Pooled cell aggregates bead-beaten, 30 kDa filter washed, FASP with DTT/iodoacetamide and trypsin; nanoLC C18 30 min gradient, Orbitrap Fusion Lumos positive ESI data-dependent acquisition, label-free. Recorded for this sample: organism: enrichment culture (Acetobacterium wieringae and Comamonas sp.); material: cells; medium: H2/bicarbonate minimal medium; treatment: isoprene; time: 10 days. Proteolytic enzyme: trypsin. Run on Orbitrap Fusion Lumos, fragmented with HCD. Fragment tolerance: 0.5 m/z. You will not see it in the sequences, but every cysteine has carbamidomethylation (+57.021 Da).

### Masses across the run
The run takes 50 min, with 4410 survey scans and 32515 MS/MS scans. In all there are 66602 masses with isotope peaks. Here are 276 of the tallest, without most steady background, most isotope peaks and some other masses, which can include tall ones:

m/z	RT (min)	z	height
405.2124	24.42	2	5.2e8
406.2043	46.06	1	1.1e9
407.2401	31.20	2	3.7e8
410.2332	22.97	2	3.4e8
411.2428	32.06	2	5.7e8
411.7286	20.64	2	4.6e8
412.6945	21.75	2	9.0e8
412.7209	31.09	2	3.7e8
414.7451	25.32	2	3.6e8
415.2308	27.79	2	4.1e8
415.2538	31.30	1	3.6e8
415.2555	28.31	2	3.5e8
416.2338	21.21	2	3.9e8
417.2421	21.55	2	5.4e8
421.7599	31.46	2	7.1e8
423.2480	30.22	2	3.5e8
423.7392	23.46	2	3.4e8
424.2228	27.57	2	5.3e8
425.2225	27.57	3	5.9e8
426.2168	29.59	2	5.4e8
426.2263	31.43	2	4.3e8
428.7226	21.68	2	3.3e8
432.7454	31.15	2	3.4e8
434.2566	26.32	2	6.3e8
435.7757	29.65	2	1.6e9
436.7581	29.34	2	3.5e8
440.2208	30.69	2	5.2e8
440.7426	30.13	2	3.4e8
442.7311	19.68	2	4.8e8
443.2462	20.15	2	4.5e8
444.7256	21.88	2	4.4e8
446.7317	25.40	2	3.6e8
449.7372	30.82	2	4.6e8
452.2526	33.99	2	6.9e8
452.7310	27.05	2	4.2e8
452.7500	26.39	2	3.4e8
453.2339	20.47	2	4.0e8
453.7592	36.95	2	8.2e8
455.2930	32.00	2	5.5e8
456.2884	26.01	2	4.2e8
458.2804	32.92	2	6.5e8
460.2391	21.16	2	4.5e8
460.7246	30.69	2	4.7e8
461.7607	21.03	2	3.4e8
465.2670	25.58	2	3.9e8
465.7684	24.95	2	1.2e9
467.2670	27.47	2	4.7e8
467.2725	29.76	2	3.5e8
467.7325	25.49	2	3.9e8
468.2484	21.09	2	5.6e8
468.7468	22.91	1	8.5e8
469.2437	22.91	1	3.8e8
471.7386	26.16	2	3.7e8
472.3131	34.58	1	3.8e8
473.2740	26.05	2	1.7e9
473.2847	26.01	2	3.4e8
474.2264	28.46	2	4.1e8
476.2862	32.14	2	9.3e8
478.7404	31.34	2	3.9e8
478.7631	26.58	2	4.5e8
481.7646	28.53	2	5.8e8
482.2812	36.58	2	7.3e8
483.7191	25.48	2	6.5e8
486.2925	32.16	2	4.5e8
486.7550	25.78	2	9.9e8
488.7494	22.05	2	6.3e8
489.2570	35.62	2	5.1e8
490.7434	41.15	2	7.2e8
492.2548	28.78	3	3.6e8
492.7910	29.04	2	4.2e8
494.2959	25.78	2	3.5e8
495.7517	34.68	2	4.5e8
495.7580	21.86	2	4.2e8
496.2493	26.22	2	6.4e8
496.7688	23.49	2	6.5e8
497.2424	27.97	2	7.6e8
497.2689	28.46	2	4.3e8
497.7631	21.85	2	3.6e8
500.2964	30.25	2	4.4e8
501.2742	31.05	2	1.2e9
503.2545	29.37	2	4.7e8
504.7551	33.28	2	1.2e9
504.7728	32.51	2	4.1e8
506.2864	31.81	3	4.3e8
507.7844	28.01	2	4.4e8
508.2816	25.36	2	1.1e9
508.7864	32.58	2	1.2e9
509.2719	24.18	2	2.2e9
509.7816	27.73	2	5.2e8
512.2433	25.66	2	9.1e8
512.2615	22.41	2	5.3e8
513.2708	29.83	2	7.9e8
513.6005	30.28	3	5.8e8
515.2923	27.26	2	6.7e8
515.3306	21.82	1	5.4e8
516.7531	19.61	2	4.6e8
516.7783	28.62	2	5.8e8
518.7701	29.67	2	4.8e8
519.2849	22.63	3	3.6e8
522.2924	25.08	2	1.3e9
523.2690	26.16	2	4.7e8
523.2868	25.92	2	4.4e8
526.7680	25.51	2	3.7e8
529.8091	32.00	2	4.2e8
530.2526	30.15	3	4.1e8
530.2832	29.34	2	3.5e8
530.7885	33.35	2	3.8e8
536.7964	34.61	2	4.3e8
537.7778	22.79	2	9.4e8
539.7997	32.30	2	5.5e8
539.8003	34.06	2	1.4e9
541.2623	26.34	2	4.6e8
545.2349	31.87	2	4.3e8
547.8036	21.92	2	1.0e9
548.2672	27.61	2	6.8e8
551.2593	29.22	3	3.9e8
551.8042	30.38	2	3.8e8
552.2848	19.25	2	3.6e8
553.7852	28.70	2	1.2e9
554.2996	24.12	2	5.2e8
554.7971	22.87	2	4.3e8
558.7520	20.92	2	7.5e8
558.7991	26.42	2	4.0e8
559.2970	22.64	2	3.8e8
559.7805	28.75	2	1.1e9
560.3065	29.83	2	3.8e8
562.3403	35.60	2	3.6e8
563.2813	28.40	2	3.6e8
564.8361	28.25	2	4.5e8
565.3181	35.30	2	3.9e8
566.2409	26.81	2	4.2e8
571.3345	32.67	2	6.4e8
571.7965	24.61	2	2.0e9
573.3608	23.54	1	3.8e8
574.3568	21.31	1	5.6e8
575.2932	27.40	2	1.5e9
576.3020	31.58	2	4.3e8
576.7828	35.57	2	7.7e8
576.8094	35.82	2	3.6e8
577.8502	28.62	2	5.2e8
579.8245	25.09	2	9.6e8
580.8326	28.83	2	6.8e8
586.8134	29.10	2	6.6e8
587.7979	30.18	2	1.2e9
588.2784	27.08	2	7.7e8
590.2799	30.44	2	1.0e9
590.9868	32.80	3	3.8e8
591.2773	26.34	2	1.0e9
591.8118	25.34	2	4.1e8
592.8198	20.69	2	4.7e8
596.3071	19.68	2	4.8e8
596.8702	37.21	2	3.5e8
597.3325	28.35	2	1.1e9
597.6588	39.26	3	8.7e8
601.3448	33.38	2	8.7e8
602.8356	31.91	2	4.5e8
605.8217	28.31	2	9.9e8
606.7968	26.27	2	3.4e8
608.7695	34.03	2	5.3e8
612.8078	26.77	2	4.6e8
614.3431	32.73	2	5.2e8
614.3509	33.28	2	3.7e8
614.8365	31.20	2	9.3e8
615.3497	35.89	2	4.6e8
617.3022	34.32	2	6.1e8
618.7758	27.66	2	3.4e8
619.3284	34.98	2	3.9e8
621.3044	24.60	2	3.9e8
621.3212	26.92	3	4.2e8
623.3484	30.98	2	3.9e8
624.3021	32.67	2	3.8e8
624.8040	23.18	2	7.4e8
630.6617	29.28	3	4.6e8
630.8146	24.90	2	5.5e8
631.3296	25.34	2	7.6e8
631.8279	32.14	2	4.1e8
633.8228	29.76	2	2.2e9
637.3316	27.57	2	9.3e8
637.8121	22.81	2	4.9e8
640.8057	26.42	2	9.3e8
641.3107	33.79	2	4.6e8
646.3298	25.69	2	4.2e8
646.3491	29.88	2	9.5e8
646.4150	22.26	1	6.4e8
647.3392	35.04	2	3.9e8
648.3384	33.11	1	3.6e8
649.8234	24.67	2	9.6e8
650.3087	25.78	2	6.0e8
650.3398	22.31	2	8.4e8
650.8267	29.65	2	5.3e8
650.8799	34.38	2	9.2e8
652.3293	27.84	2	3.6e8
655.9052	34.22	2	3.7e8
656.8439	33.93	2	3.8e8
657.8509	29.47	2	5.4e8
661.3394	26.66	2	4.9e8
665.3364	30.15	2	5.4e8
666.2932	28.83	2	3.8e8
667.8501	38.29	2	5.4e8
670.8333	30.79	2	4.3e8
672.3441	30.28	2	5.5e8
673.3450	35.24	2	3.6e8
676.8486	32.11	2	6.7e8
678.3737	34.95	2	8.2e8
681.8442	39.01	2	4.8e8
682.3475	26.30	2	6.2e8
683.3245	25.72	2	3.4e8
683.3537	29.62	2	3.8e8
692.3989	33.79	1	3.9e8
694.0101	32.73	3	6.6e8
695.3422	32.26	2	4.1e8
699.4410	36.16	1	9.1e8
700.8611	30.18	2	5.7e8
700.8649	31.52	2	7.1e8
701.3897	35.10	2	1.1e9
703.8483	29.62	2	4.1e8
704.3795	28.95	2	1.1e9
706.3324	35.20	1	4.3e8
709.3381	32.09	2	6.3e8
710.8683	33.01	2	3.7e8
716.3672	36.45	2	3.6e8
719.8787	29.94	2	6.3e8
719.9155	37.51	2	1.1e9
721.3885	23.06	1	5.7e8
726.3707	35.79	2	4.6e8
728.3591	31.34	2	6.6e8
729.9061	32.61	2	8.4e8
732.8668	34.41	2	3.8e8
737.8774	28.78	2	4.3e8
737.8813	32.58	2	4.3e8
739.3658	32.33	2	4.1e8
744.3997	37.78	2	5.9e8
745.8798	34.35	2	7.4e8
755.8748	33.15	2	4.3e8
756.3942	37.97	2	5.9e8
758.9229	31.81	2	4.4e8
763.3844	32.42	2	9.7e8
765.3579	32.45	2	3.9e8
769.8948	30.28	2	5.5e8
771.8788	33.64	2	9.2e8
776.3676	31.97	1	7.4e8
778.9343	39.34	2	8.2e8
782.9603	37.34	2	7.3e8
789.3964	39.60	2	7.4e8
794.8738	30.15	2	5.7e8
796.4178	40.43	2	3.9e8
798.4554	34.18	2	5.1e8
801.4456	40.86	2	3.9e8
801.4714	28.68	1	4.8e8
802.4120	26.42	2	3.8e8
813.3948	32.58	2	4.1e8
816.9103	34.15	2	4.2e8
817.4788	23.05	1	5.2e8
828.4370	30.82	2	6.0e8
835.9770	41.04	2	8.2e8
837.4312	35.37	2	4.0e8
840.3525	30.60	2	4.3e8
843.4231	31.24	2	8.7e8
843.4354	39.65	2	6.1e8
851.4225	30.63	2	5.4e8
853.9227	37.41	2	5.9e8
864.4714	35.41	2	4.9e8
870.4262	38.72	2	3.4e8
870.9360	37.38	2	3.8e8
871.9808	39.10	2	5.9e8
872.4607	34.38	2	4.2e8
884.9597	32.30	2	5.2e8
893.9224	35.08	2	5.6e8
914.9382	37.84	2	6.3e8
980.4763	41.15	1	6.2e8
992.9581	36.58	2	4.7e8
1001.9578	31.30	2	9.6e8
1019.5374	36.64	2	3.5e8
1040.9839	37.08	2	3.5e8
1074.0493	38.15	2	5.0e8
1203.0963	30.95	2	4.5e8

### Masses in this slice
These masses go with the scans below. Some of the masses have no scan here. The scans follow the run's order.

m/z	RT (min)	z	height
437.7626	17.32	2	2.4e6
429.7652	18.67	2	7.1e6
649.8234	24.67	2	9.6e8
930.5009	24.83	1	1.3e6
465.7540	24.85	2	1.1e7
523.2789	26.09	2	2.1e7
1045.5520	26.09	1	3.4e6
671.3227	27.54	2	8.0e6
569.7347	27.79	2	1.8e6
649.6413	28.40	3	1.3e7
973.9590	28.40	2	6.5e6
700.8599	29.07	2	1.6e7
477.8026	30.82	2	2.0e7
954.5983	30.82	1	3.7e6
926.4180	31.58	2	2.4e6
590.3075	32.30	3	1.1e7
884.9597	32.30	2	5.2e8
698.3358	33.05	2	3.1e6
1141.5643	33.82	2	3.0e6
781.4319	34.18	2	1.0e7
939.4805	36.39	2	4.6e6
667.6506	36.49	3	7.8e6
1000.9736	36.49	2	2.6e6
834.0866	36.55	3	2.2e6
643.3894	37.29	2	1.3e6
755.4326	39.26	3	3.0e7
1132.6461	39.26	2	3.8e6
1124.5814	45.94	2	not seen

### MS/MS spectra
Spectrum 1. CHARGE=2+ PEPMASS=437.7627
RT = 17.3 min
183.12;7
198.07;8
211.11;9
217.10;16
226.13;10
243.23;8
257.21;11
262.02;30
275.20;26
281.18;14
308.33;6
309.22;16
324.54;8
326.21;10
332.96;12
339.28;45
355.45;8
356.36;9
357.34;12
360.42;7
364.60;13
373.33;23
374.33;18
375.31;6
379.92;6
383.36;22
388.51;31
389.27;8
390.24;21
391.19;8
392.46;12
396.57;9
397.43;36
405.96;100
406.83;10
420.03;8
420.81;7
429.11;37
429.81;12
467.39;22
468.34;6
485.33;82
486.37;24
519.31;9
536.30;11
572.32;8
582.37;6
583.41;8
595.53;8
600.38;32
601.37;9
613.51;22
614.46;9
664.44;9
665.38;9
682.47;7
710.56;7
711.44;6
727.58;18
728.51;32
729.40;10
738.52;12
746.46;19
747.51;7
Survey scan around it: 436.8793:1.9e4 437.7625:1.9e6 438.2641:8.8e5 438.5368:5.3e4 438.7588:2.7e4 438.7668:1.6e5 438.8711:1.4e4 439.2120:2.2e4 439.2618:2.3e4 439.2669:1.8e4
Candidate: M[Oxidation]NKPLKK
Assignment confidence: probable, 95%
What each peak is: 485.33 (y4); 429.11 (p-H2O++); 728.51 (b6); 600.38 (b5); 388.51 (y3); 262.02 (b2); 275.20 (y2); 486.37 (y4 isotope); 613.51 (y5); 390.24 (b3); 727.58 (y6); 257.21 (y2-H2O); 729.40 (b6 isotope); 601.37 (b5 isotope); 614.46 (y5 isotope); 243.23 (y4++); 583.41 (b5-NH3); 595.53 (y5-H2O); 391.19 (b3 isotope); 582.37 (b5-H2O)

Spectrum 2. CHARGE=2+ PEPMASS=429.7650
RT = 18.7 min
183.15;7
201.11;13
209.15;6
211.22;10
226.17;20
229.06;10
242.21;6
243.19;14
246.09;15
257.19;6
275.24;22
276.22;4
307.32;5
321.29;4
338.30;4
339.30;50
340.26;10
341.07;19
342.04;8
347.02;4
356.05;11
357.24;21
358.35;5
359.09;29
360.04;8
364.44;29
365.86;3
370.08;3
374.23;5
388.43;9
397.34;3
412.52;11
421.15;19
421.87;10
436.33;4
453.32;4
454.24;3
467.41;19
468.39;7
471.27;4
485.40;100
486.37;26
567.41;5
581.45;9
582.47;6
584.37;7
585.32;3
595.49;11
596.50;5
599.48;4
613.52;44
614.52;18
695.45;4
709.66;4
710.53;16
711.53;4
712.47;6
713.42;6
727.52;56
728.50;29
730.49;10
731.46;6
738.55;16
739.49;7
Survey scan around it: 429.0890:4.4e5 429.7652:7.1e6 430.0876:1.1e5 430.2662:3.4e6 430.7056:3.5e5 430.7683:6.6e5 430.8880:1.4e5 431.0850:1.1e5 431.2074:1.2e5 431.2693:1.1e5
Against scan 1, this peptide measures about 16.00 Da lighter. The peaks in common include scan 1's y2, y3, y4, y4++, y5 and y6. Moved by the same mass: scan 1's b2 to 246.09, b3 to 374.23, b5 to 584.37, b6 to 712.47.
Candidate: MNKPLKK
Assignment confidence: probable, 95%
What each peak is: 485.40 (y4); 727.52 (y6); 613.52 (y5); 728.50 (y6 isotope); 364.44 (y6++); 486.37 (y4 isotope); 275.24 (y2); 357.24 (b3-NH3); 614.52 (y5 isotope); 710.53 (y6-NH3); 246.09 (b2); 243.19 (y4++); 229.06 (b2-NH3); 388.43 (y3); 584.37 (b5); 712.47 (b6); 257.19 (y2-H2O); 358.35 (b3-NH3 isotope); 567.41 (b5-NH3); 374.23 (b3); 711.53 (y6-NH3 isotope); 453.32 (b4-H2O); 695.45 (b6-NH3); 471.27 (b4); 585.32 (b5 isotope)

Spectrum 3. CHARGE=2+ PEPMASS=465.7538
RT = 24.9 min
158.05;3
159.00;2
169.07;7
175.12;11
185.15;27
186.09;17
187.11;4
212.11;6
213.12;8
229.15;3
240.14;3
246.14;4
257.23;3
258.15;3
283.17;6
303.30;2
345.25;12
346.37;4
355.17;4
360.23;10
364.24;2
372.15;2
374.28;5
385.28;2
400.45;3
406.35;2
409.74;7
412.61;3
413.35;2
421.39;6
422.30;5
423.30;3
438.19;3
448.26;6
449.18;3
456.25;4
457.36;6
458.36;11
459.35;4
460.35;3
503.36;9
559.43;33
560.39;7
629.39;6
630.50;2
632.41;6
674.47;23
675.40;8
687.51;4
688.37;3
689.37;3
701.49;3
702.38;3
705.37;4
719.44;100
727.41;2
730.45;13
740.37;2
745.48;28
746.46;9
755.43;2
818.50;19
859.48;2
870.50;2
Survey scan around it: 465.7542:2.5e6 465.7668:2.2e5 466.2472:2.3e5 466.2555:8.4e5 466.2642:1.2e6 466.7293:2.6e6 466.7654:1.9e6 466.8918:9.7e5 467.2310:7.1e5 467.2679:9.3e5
Candidate: ANADTIVAR
Assignment confidence: secure, 99%
What each peak is: 559.43 (y5); 745.48 (y7); 674.47 (y6); 186.09 (b2); 345.25 (y3); 175.12 (y1); 458.36 (y4); 746.46 (y7 isotope); 675.40 (y6 isotope); 560.39 (y5 isotope); 169.07 (b2-NH3); 246.14 (y2); 355.17 (b4-NH3); 459.35 (y4 isotope); 456.25 (b5-NH3); 240.14 (b3-NH3); 257.23 (b3); 727.41 (y7-H2O); 859.48 (y8); 372.15 (b4)

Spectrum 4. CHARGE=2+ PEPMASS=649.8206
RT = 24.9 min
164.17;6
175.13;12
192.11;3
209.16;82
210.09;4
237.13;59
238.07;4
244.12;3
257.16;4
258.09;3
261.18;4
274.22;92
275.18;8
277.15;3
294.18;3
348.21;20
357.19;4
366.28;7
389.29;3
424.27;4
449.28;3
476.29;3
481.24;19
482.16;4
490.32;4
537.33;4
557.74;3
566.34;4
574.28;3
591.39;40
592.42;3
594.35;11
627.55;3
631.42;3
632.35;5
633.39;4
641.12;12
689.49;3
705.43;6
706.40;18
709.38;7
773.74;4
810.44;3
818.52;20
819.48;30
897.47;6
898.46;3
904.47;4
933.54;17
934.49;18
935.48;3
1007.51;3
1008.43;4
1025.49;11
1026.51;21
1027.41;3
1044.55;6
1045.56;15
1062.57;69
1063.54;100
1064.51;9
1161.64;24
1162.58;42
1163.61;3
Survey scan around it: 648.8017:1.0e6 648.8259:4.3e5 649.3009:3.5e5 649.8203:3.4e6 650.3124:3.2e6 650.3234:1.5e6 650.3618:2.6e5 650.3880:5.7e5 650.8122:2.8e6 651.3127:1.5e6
Candidate: HVEDLNTTDVR
Assignment confidence: secure, 99%
What each peak is: 274.22 (y2); 209.16 (a2); 1062.57 (y9); 237.13 (b2); 591.39 (y5); 1161.64 (y10); 348.21 (b3-H2O); 818.52 (y7); 481.24 (b4); 933.54 (y8); 1045.56 (y9-NH3); 641.12 (p-H2O++); 175.13 (y1); 594.35 (b5); 1025.49 (b9); 366.28 (b3); 705.43 (y6); 1044.55 (y9-H2O); 566.34 (a5); 1008.43 (b9-NH3); 482.16 (b4 isotope); 490.32 (y4); 257.16 (y2-NH3); 389.29 (y3); 574.28 (y5-NH3); 592.42 (y5 isotope); 1007.51 (b9-H2O)

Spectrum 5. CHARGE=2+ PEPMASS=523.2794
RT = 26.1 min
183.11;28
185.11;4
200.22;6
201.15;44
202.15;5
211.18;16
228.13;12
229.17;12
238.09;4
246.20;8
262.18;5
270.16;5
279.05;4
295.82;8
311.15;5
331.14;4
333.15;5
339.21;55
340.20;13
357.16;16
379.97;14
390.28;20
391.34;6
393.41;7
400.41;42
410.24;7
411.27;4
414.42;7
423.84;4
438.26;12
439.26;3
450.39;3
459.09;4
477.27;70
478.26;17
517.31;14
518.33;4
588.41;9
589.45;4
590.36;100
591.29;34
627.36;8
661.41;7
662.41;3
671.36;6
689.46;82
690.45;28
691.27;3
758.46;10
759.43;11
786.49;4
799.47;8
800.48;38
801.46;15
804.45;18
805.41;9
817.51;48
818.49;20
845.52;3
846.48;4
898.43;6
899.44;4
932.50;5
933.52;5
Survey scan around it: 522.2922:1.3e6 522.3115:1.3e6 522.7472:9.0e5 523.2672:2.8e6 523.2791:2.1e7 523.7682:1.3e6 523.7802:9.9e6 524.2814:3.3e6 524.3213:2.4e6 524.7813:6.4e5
Candidate: EVQVLSGGEK
Assignment confidence: secure, 99%
What each peak is: 590.36 (y6); 689.46 (y7); 477.27 (y5); 339.21 (b3-H2O); 817.51 (y8); 201.15 (a2); 400.41 (y8-H2O++); 800.48 (y8-NH3); 591.29 (y6 isotope); 690.45 (y7 isotope); 818.49 (y8 isotope); 390.28 (y4); 478.26 (y5 isotope); 211.18 (b2-H2O); 357.16 (b3); 801.46 (y8-NH3 isotope); 438.26 (b4-H2O); 229.17 (b2); 295.82 (y6++); 799.47 (y8-H2O); 671.36 (y7-H2O); 391.34 (y4 isotope); 333.15 (y3)

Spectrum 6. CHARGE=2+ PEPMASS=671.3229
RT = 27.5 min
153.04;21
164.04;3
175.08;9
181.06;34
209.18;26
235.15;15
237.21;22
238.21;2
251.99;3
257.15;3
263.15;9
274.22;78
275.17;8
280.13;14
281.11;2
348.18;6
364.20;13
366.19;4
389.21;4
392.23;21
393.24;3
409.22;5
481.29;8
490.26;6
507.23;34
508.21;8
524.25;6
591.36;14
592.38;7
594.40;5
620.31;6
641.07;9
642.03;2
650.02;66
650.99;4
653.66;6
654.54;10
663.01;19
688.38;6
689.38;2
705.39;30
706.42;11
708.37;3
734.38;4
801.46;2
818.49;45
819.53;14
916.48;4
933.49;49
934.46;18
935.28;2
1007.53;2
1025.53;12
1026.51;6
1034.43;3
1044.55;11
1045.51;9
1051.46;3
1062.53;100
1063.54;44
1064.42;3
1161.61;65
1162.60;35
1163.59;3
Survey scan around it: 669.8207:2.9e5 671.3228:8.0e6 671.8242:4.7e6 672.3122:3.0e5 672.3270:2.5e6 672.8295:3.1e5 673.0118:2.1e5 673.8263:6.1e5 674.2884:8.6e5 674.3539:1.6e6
Relative to scan 4, the neutral mass is about 43.00 Da heavier. The peaks in common include scan 4's y3, y4, y5, y6, y7, y8, y9 and y10. Moved by the same mass: scan 4's b2 to 280.13, b3 to 409.22, b4 to 524.25.
Candidate: [Carbamyl]-HVEDLNTTDVR
Assignment confidence: probable, 85%
What each peak is: 1062.53 (y9); 274.22 (y2); 1161.61 (y10); 933.49 (y8); 818.49 (y7); 1063.54 (y9 isotope); 1162.60 (y10 isotope); 181.06 (b1); 705.39 (y6); 153.04 (a1); 392.23 (b3-NH3); 934.46 (y8 isotope); 591.36 (y5); 819.53 (y7 isotope); 280.13 (b2); 706.42 (y6 isotope); 1044.55 (y9-H2O); 175.08 (y1); 263.15 (b2-NH3); 592.38 (y5 isotope); 524.25 (b4); 490.26 (y4); 620.31 (b5-NH3); 688.38 (y6-NH3); 409.22 (b3); 916.48 (y8-NH3); 389.21 (y3); 734.38 (b6-NH3); 257.15 (y2-NH3); 1051.46 (b9-NH3); 393.24 (b3-NH3 isotope); 801.46 (y7-NH3); 689.38 (y6-NH3 isotope)

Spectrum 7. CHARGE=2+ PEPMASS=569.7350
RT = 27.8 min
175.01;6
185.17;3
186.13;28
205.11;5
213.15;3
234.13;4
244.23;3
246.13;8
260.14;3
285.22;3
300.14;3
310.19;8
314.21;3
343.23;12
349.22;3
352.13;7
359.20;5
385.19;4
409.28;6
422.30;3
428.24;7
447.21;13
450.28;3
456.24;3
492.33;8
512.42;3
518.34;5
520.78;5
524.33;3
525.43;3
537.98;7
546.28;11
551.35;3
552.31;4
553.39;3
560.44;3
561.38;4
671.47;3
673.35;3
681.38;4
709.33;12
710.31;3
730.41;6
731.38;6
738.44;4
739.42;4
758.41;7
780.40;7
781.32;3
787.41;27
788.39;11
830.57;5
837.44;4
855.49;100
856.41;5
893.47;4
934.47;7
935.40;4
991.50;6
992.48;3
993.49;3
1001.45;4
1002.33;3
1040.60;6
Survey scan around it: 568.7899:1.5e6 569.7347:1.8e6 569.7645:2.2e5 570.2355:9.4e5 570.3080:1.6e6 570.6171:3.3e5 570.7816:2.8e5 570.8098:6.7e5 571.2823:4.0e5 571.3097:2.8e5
Candidate: M[Oxidation]GFGGGYYDR
Assignment confidence: probable, 90%
What each peak is: 787.41 (y7); 788.39 (y7 isotope); 352.13 (b3); 934.47 (y8); 409.28 (b4); 730.41 (y6); 991.50 (y9); 205.11 (b2); 935.40 (y8 isotope); 673.35 (y5); 992.48 (y9 isotope)

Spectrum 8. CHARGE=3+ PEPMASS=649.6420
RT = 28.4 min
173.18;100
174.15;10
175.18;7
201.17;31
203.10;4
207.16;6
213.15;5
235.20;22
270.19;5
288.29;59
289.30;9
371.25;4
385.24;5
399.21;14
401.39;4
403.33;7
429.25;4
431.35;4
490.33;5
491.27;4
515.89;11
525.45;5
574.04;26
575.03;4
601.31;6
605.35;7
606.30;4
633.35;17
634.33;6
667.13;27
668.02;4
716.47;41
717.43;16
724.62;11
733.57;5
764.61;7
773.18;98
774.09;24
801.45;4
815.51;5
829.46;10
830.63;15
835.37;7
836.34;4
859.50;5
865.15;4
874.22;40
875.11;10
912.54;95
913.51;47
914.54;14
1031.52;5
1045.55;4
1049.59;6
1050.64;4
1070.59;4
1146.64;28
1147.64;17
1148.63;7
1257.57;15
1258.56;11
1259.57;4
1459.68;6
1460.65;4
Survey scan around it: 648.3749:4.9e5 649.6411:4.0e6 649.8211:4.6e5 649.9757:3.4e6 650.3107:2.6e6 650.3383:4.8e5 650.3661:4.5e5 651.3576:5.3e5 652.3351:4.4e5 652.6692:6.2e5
Candidate: SLSDPDGEPHPVPESDLR
Assignment confidence: secure, 99%
What each peak is: 173.18 (a2); 773.18 (y14++ or b15++); 912.54 (y8); 288.29 (y2); 913.51 (y8 isotope); 716.47 (y6); 874.22 (y16++); 201.17 (b2); 1146.64 (y10); 667.13 (y12++); 574.04 (y10++); 1147.64 (y10 isotope); 717.43 (y6 isotope); 830.63 (y15++ or b16++); 515.89 (y14+++); 724.62 (y13++); 601.31 (y5-H2O); 1049.59 (y9); 490.33 (y4); 525.45 (y9++); 815.51 (y7); 801.45 (b8); 865.15 (y16-H2O++); 1050.64 (y9 isotope)

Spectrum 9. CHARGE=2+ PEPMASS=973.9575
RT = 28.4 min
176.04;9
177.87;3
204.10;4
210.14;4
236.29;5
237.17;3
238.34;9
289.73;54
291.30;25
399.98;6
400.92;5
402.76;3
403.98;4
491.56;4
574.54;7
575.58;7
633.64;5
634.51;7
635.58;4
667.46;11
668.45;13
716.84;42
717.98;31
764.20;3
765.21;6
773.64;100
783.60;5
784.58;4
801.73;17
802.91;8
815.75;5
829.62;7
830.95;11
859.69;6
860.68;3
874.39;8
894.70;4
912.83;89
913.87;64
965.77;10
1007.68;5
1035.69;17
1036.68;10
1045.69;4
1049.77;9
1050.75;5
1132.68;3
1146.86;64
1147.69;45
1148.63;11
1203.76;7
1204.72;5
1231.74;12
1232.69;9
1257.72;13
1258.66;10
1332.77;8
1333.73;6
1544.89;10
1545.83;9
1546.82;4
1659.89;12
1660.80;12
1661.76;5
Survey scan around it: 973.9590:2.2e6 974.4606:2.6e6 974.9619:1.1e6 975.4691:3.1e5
Same neutral mass as scan 8, in a different charge state and at about the same time. The peaks in common include scan 8's b8, y6, y7, y8, y9, y10 and y16++.
Candidate: SLSDPDGEPHPVPESDLR
Assignment confidence: secure, 99%
What each peak is: 912.83 (y8); 913.87 (y8 isotope); 1146.86 (y10); 1147.69 (y10 isotope); 716.84 (y6); 1035.69 (b10); 801.73 (b8); 1257.72 (y11-H2O); 1231.74 (b12); 1659.89 (y15 or b16); 1036.68 (b10 isotope); 1544.89 (y14 or b15); 1258.66 (y11-H2O isotope); 1232.69 (b12 isotope); 1049.77 (y9); 1332.77 (y12); 802.91 (b8 isotope); 874.39 (y16++); 1203.76 (a12); 1333.73 (y12 isotope); 1007.68 (a10); 1050.75 (y9 isotope); 815.75 (y7); 783.60 (b8-H2O); 894.70 (y8-H2O); 1132.68 (b11)

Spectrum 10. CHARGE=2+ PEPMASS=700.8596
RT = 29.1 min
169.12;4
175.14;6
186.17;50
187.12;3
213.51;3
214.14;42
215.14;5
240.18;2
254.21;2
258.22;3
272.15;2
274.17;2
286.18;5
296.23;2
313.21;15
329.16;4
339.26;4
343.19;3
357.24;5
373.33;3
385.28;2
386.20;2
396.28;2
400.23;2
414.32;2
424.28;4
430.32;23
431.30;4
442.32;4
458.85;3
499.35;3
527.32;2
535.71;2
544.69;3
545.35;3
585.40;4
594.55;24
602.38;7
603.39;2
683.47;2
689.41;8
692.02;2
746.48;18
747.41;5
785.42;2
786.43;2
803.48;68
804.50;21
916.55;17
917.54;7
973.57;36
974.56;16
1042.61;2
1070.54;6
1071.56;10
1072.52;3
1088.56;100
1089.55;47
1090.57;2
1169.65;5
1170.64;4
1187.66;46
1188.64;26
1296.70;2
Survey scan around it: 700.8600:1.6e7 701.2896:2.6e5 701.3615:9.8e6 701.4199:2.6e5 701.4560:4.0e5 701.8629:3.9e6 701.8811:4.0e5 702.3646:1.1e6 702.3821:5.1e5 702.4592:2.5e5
Candidate: NVVDGLGGSGDGVVR
Assignment confidence: secure, 99%
What each peak is: 1088.56 (y12); 803.48 (y9); 186.17 (a2); 1089.55 (y12 isotope); 1187.66 (y13); 214.14 (b2); 973.57 (y11); 1188.64 (y13 isotope); 594.55 (y13++); 430.32 (y4); 804.50 (y9 isotope); 746.48 (y8); 916.55 (y10); 974.56 (y11 isotope); 313.21 (b3); 1071.56 (y12-NH3); 689.41 (y7); 602.38 (y6); 917.54 (y10 isotope); 1070.54 (y12-H2O); 175.14 (y1); 747.41 (y8 isotope); 1169.65 (y13-H2O); 431.30 (y4 isotope); 545.35 (y5); 1072.52 (y12-NH3 isotope); 373.33 (y3); 458.85 (y10++); 785.42 (y9-H2O); 296.23 (b3-NH3); 274.17 (y2); 692.02 (p-H2O++); 527.32 (y5-H2O); 603.39 (y6 isotope); 400.23 (a4)

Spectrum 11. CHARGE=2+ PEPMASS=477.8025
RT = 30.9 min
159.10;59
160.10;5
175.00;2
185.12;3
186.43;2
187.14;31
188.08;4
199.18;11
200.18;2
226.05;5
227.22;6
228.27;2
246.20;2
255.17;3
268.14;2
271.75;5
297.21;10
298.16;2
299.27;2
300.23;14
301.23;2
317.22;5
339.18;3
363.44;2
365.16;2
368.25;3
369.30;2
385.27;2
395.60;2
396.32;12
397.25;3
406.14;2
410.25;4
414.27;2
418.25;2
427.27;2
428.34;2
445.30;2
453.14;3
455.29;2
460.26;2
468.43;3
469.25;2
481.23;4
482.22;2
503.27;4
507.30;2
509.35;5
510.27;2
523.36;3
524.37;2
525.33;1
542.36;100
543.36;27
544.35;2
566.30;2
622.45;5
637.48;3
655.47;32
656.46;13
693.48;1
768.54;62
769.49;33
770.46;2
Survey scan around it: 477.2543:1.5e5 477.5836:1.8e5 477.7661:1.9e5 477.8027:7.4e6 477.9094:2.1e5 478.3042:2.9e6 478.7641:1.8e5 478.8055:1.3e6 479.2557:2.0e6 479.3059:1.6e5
Candidate: SVILPQAVK
Assignment confidence: secure, 99%
What each peak is: 542.36 (y5); 768.54 (y7); 159.10 (a2); 769.49 (y7 isotope); 655.47 (y6); 187.14 (b2); 543.36 (y5 isotope); 300.23 (b3); 656.46 (y6 isotope); 396.32 (b4-NH3); 317.22 (y3); 271.75 (y5++); 637.48 (y6-H2O); 397.25 (b4-NH3 isotope); 246.20 (y2); 299.27 (y3-H2O); 445.30 (y4); 427.27 (y4-H2O)

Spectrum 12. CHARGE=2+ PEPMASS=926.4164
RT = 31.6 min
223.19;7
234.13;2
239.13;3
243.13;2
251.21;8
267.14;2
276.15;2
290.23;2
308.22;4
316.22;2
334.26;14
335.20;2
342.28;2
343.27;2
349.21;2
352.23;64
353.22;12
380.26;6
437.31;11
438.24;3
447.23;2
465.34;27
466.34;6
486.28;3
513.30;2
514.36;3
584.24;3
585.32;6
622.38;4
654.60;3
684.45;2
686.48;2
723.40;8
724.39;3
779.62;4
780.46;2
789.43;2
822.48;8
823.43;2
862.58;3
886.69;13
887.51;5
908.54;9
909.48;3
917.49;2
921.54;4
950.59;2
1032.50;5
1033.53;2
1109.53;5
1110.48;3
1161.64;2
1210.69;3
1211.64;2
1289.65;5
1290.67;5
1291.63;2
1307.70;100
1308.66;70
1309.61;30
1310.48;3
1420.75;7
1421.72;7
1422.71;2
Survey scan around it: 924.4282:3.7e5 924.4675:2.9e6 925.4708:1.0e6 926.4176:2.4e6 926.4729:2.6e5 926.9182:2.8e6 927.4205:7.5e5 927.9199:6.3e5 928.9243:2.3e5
Candidate: [Acetyl]-LSWDEFDKEDPTEAK
Assignment confidence: probable, 90%
What each peak is: 1307.70 (b10); 1308.66 (y11); 1309.61 (y11 isotope); 1032.50 (y9); 1289.65 (b10-H2O); 1033.53 (y9 isotope)

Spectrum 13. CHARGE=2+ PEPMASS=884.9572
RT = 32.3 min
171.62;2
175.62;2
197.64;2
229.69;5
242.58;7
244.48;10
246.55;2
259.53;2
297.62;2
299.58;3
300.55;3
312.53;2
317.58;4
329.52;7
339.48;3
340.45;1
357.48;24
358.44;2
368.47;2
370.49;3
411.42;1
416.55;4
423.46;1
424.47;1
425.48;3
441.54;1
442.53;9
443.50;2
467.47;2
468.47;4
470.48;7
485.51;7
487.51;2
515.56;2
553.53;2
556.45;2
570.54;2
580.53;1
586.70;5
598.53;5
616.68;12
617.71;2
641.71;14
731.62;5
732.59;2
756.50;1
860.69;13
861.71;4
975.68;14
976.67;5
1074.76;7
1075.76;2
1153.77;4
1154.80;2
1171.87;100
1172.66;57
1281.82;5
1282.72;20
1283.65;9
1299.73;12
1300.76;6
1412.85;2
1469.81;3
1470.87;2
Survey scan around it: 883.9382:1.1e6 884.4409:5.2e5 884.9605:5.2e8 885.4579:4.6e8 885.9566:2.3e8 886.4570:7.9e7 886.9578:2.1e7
Candidate: IDAGLQPVDEDTVVAAR
Assignment confidence: secure, 99%
What each peak is: 1171.87 (y11); 357.48 (b4); 1282.72 (y12-NH3); 975.68 (y9); 641.71 (y12-H2O++); 860.69 (y8); 1299.73 (y12); 616.68 (y6); 1283.65 (y12-NH3 isotope); 442.53 (a5); 470.48 (b5); 329.52 (a4); 1074.76 (y10); 1300.76 (y12 isotope); 586.70 (y11++); 731.62 (y7); 976.67 (y9 isotope); 1281.82 (y12-H2O); 317.58 (y3); 416.55 (y4); 861.71 (y8 isotope); 339.48 (b4-H2O); 1469.81 (y14); 1075.76 (y10 isotope); 1412.85 (y13); 358.44 (b4 isotope); 617.71 (y6 isotope); 515.56 (y5); 732.59 (y7 isotope); 1470.87 (y14 isotope); 580.53 (b6-H2O)

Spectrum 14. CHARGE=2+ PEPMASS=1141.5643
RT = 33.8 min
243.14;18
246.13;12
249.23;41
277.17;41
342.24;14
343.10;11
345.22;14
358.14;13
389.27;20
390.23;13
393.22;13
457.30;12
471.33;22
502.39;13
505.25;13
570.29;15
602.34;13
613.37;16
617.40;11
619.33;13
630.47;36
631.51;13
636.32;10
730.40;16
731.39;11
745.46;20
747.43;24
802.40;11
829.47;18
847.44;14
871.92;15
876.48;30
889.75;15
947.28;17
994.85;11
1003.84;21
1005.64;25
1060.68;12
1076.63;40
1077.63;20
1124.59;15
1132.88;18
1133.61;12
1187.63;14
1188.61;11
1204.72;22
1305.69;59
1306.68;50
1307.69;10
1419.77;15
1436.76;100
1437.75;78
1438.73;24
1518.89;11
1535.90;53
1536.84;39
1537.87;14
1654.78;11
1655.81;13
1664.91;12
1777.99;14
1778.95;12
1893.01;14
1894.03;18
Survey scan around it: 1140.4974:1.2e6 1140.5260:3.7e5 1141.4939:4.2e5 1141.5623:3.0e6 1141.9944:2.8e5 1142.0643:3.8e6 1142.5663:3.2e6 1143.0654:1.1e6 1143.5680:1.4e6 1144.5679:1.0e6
Candidate: YILDNQVMTQAEMDQLNKK
Assignment confidence: secure, 99%
What each peak is: 1436.76 (y12); 1437.75 (y12 isotope); 1305.69 (y11); 1535.90 (y13); 1306.68 (y11 isotope); 277.17 (b2); 249.23 (a2); 1076.63 (y9); 1536.84 (y13 isotope); 630.47 (y5); 876.48 (y7); 1005.64 (y8); 747.43 (b6); 1204.72 (y10); 1003.84 (y17++); 745.46 (y6); 389.27 (y3); 1077.63 (y9 isotope); 1894.03 (b16); 829.47 (b7-NH3); 1132.88 (p-H2O++); 947.28 (y16++); 730.40 (b6-NH3); 613.37 (y5-NH3); 1419.77 (y12-NH3); 889.75 (y15++); 1893.01 (y16); 1187.63 (y10-NH3); 1777.99 (y15); 619.33 (b5); 502.39 (y4); 631.51 (y5 isotope); 505.25 (b4); 602.34 (b5-NH3); 1778.95 (y15 isotope); 1518.89 (y13-NH3)

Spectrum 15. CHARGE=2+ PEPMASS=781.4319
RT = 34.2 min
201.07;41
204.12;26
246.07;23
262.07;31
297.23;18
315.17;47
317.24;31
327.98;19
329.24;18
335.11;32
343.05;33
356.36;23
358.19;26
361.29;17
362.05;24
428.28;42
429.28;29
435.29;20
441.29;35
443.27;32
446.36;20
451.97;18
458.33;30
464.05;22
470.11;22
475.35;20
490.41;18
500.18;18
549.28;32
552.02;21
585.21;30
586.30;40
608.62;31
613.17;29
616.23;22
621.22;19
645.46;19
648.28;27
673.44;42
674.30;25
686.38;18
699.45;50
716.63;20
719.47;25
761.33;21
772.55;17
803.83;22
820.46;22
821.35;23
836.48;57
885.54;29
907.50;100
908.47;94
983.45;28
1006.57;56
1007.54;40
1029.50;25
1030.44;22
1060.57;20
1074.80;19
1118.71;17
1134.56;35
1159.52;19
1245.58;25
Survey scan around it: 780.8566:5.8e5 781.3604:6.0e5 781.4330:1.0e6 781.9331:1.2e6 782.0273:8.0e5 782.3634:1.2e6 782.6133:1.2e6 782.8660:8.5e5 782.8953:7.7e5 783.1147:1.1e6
Candidate: ISNLQVAYGGIEAVK
Assignment confidence: secure, 99%
What each peak is: 907.50 (y9); 836.48 (y8); 1006.57 (y10); 315.17 (b3); 673.44 (y7); 428.28 (b4); 201.07 (b2); 1007.54 (y10 isotope); 1134.56 (y11); 317.24 (y3); 1245.58 (b12); 246.07 (y2); 446.36 (y4); 297.23 (b3-H2O); 772.55 (p-H2O++)

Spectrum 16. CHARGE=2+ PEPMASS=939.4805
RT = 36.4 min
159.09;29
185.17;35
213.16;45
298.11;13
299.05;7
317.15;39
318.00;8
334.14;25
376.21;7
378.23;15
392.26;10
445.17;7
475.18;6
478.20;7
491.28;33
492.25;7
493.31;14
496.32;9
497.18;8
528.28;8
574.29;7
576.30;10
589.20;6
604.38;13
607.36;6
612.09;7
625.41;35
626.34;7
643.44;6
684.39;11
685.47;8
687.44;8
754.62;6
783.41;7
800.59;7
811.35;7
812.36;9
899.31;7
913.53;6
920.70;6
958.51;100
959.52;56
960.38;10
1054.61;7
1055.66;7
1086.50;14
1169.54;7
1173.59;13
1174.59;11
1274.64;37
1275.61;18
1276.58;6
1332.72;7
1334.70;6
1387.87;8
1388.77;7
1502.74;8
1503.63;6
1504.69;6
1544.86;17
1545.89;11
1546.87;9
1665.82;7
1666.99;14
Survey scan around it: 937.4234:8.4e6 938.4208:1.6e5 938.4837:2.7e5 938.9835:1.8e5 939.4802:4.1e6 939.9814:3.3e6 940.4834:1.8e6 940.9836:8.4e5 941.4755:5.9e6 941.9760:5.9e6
Candidate: IVYDITSKPPSTIEWE
Assignment confidence: secure, 99%
What each peak is: 958.51 (y8); 959.52 (y8 isotope); 213.16 (b2); 317.15 (y2-NH3); 1274.64 (y11); 185.17 (a2); 491.28 (b4); 159.09 (imm. W); 334.14 (y2); 1275.61 (y11 isotope); 1544.86 (b14); 1086.50 (y9); 1173.59 (y10); 604.38 (b5); 1545.89 (b14 isotope); 1174.59 (y10 isotope); 576.30 (y4); 1502.74 (y13); 687.44 (b6-H2O); 492.25 (b4 isotope); 1665.82 (y14); 376.21 (b3); 445.17 (y3-H2O); 1503.63 (y13 isotope); 920.70 (b8)

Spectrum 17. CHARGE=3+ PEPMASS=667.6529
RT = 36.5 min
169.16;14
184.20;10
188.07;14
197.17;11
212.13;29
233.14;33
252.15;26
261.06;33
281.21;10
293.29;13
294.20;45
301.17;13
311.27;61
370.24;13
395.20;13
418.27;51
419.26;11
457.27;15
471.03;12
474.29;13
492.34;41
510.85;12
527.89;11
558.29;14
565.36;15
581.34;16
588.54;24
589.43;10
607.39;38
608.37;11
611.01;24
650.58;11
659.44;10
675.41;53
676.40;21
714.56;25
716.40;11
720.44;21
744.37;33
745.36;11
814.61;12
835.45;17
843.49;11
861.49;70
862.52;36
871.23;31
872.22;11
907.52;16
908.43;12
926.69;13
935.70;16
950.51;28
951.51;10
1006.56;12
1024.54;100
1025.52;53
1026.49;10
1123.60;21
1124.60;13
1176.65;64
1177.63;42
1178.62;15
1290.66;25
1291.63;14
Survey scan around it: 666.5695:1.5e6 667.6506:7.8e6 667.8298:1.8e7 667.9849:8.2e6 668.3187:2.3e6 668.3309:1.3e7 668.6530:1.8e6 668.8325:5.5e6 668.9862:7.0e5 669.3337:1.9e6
Candidate: MELTVHNPEDDLDGFIR
Assignment confidence: secure, 99%
What each peak is: 1176.65 (y10); 418.27 (y7++ or y3-NH3); 1177.63 (y10 isotope); 492.34 (y4); 607.39 (y5); 261.06 (b2); 233.14 (a2); 871.23 (y15++); 950.51 (y8); 714.56 (y12++); 1290.66 (y11); 720.44 (y6); 835.45 (y7); 581.34 (y15+++); 935.70 (y16++); 457.27 (b4-H2O); 1291.63 (y11 isotope); 474.29 (y4-H2O); 926.69 (y16-H2O++); 814.61 (y14++); 608.37 (y5 isotope); 951.51 (y8 isotope)

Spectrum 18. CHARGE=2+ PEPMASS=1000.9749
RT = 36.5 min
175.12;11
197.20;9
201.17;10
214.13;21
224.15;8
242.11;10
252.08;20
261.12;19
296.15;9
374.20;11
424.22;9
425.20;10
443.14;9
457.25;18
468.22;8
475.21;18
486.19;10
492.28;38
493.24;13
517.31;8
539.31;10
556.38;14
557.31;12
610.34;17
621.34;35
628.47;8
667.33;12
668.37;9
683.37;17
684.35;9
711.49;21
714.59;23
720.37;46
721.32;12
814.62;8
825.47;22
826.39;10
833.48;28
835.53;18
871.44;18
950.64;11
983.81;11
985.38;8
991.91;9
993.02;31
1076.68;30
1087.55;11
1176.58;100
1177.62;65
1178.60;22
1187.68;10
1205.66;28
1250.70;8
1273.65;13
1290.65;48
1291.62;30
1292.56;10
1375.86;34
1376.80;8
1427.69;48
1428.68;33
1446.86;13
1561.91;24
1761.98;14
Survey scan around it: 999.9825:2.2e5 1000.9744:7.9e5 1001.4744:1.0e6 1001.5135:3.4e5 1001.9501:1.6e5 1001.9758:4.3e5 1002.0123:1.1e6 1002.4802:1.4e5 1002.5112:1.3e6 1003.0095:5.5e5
Same neutral mass as scan 17, at another charge and at about the same time. The peaks in common include that scan's b2, y4, y6, y7, y10, y11, y12++ and y14++.
Candidate: MELTVHNPEDDLDGFIR
Assignment confidence: secure, 99%
What each peak is: 1176.58 (y10); 1177.62 (y10 isotope); 1290.65 (y11); 1427.69 (y12); 720.37 (y6); 492.28 (y4); 1428.68 (y12 isotope); 1291.62 (y11 isotope); 714.59 (y12++); 825.47 (b7); 711.49 (b6); 261.12 (b2); 835.53 (y7); 457.25 (b4-H2O); 475.21 (b4); 683.37 (a6); 556.38 (b5-H2O); 1273.65 (y11-NH3); 493.24 (y4 isotope); 721.32 (y6 isotope); 175.12 (y1); 374.20 (b3); 826.39 (b7 isotope); 991.91 (p-H2O++); 814.62 (y14++)

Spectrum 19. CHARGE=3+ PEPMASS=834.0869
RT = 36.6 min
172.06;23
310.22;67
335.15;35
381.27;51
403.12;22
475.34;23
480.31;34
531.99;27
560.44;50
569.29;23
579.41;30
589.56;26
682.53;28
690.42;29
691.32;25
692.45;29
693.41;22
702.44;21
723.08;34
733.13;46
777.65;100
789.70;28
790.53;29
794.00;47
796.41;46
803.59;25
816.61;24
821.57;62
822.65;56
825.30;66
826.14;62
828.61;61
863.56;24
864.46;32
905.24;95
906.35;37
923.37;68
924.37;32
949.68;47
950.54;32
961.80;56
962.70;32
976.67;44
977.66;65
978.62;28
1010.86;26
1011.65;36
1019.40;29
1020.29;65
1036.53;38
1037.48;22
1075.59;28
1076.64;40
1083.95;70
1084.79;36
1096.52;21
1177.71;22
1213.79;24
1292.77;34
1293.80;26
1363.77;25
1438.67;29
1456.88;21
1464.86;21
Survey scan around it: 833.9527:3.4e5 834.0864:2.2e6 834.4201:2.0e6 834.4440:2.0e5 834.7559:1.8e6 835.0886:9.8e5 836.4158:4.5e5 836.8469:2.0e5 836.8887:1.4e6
Candidate: NGYKDDTELTADDLKEIVVAYK
Assignment confidence: secure, 99%
What each peak is: 905.24 (b16++); 1083.95 (y19++); 923.37 (b8); 310.22 (y2); 821.57 (y7); 961.80 (b17++ or y17++); 381.27 (y3); 949.68 (y8); 733.13 (y13++); 796.41 (y21+++); 1036.53 (b9); 335.15 (b3); 480.31 (y4); 723.08 (y19+++); 1292.77 (y11); 924.37 (b8 isotope); 950.54 (y8 isotope); 579.41 (y5); 1438.67 (b13); 1019.40 (b9-NH3 or y18++); 692.45 (y6); 789.70 (y14++); 682.53 (y12++); 531.99 (y9++); 1293.80 (y11 isotope); 589.56 (y10++); 1363.77 (y12); 803.59 (y7-H2O); 475.34 (y8++); 172.06 (b2); 569.29 (b10++); 1037.48 (b9 isotope); 1177.71 (y10); 1096.52 (b20++); 1464.86 (y13)

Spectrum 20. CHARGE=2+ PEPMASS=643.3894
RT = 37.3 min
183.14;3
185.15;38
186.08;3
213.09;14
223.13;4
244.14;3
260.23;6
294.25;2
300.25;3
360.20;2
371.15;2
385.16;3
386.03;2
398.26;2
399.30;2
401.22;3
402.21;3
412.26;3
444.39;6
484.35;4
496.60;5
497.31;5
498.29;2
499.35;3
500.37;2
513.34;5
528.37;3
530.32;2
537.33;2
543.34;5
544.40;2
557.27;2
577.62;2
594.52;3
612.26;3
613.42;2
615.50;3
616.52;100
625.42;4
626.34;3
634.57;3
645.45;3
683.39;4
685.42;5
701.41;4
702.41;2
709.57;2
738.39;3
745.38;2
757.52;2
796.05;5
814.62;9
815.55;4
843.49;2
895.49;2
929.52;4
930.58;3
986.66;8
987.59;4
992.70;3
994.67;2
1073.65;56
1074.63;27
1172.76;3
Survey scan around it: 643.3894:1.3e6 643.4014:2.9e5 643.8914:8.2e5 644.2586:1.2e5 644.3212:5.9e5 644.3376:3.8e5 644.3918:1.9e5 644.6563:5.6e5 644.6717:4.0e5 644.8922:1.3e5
Candidate: LVSGDGITVALLK
Assignment confidence: secure, 99%
What each peak is: 1073.65 (y11); 185.15 (a2); 1074.63 (y11 isotope); 213.09 (b2); 814.62 (y8); 986.66 (y10); 260.23 (y2); 543.34 (y5); 929.52 (y9); 987.59 (y10 isotope); 815.55 (y8 isotope); 300.25 (b3); 1172.76 (y12); 930.58 (y9 isotope); 895.49 (b10-H2O); 757.52 (y7); 544.40 (y5 isotope)

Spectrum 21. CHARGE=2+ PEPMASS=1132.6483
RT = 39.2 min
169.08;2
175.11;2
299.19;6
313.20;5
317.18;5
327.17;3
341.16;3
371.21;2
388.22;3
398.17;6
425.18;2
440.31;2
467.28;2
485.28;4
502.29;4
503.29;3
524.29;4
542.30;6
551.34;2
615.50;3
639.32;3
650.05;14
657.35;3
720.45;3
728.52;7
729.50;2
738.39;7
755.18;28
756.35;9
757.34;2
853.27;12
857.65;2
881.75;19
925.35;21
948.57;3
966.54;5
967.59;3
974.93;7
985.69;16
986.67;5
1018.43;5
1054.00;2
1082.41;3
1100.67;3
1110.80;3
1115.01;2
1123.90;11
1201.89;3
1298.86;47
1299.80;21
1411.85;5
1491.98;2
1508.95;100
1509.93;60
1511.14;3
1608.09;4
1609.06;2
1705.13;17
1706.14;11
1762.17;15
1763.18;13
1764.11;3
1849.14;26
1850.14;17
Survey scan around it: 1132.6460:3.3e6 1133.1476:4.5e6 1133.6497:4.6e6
Candidate: TGASVSGPVPLPTDKEIITILR
Assignment confidence: secure, 99%
What each peak is: 1508.95 (y13); 1509.93 (y13 isotope); 1298.86 (y11); 755.18 (y13++); 1849.14 (y17); 1299.80 (y11 isotope); 925.35 (y17++); 881.75 (y16++); 1850.14 (y17 isotope); 1705.13 (y15); 985.69 (y8); 1762.17 (y16); 650.05 (y11++); 1763.18 (y16 isotope); 853.27 (y15++); 1706.14 (y15 isotope); 1123.90 (p-H2O++); 738.39 (b9-H2O); 299.19 (b4-H2O); 398.17 (b5-H2O); 542.30 (b7-H2O); 986.67 (y8 isotope); 1411.85 (y12); 966.54 (b11); 317.18 (b4); 1608.09 (y14); 485.28 (b6-H2O); 502.29 (y4); 639.32 (b8-H2O); 948.57 (b11-H2O); 1082.41 (y21++); 503.29 (b6); 657.35 (b8); 1100.67 (y9); 388.22 (a5); 615.50 (y5); 1201.89 (y10); 1491.98 (y13-NH3); 175.11 (y1); 857.65 (y7); 1609.06 (y14 isotope)

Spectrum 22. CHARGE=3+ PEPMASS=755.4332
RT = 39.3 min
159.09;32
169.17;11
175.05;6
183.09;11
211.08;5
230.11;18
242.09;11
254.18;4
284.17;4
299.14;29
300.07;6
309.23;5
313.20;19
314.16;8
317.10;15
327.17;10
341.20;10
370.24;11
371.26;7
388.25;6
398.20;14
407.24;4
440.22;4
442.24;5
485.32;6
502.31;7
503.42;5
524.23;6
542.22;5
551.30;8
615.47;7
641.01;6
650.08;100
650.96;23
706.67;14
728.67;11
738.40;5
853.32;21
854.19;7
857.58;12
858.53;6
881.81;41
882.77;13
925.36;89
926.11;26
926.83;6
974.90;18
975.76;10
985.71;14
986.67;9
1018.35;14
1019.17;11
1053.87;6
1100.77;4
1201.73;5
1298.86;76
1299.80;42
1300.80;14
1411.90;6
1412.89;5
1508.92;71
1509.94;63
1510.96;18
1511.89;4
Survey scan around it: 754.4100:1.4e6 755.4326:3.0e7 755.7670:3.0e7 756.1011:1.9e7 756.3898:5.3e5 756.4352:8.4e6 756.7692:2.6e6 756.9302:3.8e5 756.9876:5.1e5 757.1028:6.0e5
Same neutral mass as scan 21, at another charge and at about the same time. The peaks in common include that scan's y8, y9, y10, y11, y11++, y12, y13 and y17++.
Candidate: TGASVSGPVPLPTDKEIITILR
Assignment confidence: secure, 99%
What each peak is: 650.08 (y11++); 925.36 (y17++); 1298.86 (y11); 1508.92 (y13); 1509.94 (y13 isotope); 1299.80 (y11 isotope); 881.81 (y16++ or b18++); 159.09 (b2); 299.14 (b4-H2O); 853.32 (y15++ or b10); 974.90 (y18++); 230.11 (b3); 317.10 (b4); 1018.35 (y19++); 398.20 (b5-H2O); 985.71 (y8); 706.67 (y12++); 857.58 (y7); 728.67 (y6); 986.67 (y8 isotope); 615.47 (y5); 502.31 (y4); 388.25 (a5); 1411.90 (y12); 1053.87 (y20++); 858.53 (y7 isotope); 175.05 (y1); 542.22 (b7-H2O); 1201.73 (y10); 1412.89 (y12 isotope); 738.40 (b9-H2O); 1100.77 (y9)

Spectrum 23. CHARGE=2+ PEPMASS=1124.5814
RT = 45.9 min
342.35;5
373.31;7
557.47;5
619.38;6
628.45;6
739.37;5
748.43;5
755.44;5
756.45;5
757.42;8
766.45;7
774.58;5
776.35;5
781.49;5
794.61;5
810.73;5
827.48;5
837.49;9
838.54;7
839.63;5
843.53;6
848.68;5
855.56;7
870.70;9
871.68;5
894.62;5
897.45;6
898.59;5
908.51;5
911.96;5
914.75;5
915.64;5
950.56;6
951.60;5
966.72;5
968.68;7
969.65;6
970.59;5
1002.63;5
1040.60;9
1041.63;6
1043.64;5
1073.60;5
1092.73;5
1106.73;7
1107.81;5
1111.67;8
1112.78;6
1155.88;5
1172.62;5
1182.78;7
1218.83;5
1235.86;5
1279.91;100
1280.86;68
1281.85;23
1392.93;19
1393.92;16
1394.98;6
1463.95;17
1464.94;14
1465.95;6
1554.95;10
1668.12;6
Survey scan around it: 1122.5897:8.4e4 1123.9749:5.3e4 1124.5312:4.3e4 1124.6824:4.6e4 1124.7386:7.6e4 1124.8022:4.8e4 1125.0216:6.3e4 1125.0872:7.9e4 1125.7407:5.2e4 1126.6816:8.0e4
Candidate: TYAEDGFALPAAAVIEAAITPR at M+1
Assignment confidence: probable, 90%
What each peak is: 1279.91 (y13); 1280.86 (y13 isotope); 1392.93 (y14); 1463.95 (y15); 1393.92 (y14 isotope); 1464.94 (y15 isotope); 870.70 (y8); 1040.60 (y10); 837.49 (b8-H2O); 757.42 (y7); 1111.67 (y11); 1182.78 (y12); 766.45 (b7-H2O); 373.31 (y3); 968.68 (b9); 855.56 (b8); 628.45 (y6); 1112.78 (y11 isotope); 1668.12 (y17); 1041.63 (y10 isotope); 950.56 (b9-H2O); 619.38 (b6-H2O); 827.48 (a8); 1073.60 (y21++); 871.68 (y8 isotope); 557.47 (y5)

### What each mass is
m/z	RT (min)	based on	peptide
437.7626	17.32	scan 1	M[Oxidation]NKPLKK
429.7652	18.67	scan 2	MNKPLKK
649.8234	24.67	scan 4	HVEDLNTTDVR
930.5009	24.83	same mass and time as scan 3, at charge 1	ANADTIVAR
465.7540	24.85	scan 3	ANADTIVAR
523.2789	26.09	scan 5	EVQVLSGGEK
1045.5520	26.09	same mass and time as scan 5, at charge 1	EVQVLSGGEK
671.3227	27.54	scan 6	[Carbamyl]-HVEDLNTTDVR
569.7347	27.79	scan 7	M[Oxidation]GFGGGYYDR
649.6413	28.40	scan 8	SLSDPDGEPHPVPESDLR
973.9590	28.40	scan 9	SLSDPDGEPHPVPESDLR
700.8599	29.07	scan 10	NVVDGLGGSGDGVVR
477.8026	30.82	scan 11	SVILPQAVK
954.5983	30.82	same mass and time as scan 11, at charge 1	SVILPQAVK
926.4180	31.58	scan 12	[Acetyl]-LSWDEFDKEDPTEAK
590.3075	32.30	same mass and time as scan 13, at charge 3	IDAGLQPVDEDTVVAAR
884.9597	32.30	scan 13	IDAGLQPVDEDTVVAAR
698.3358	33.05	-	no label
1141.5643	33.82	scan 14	YILDNQVMTQAEMDQLNKK
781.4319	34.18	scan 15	ISNLQVAYGGIEAVK
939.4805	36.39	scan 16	IVYDITSKPPSTIEWE
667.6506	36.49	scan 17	MELTVHNPEDDLDGFIR
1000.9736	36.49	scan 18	MELTVHNPEDDLDGFIR
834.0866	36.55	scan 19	NGYKDDTELTADDLKEIVVAYK
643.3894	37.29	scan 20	LVSGDGITVALLK
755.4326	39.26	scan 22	TGASVSGPVPLPTDKEIITILR
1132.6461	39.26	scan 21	TGASVSGPVPLPTDKEIITILR
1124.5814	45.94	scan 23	TYAEDGFALPAAAVIEAAITPR at M+1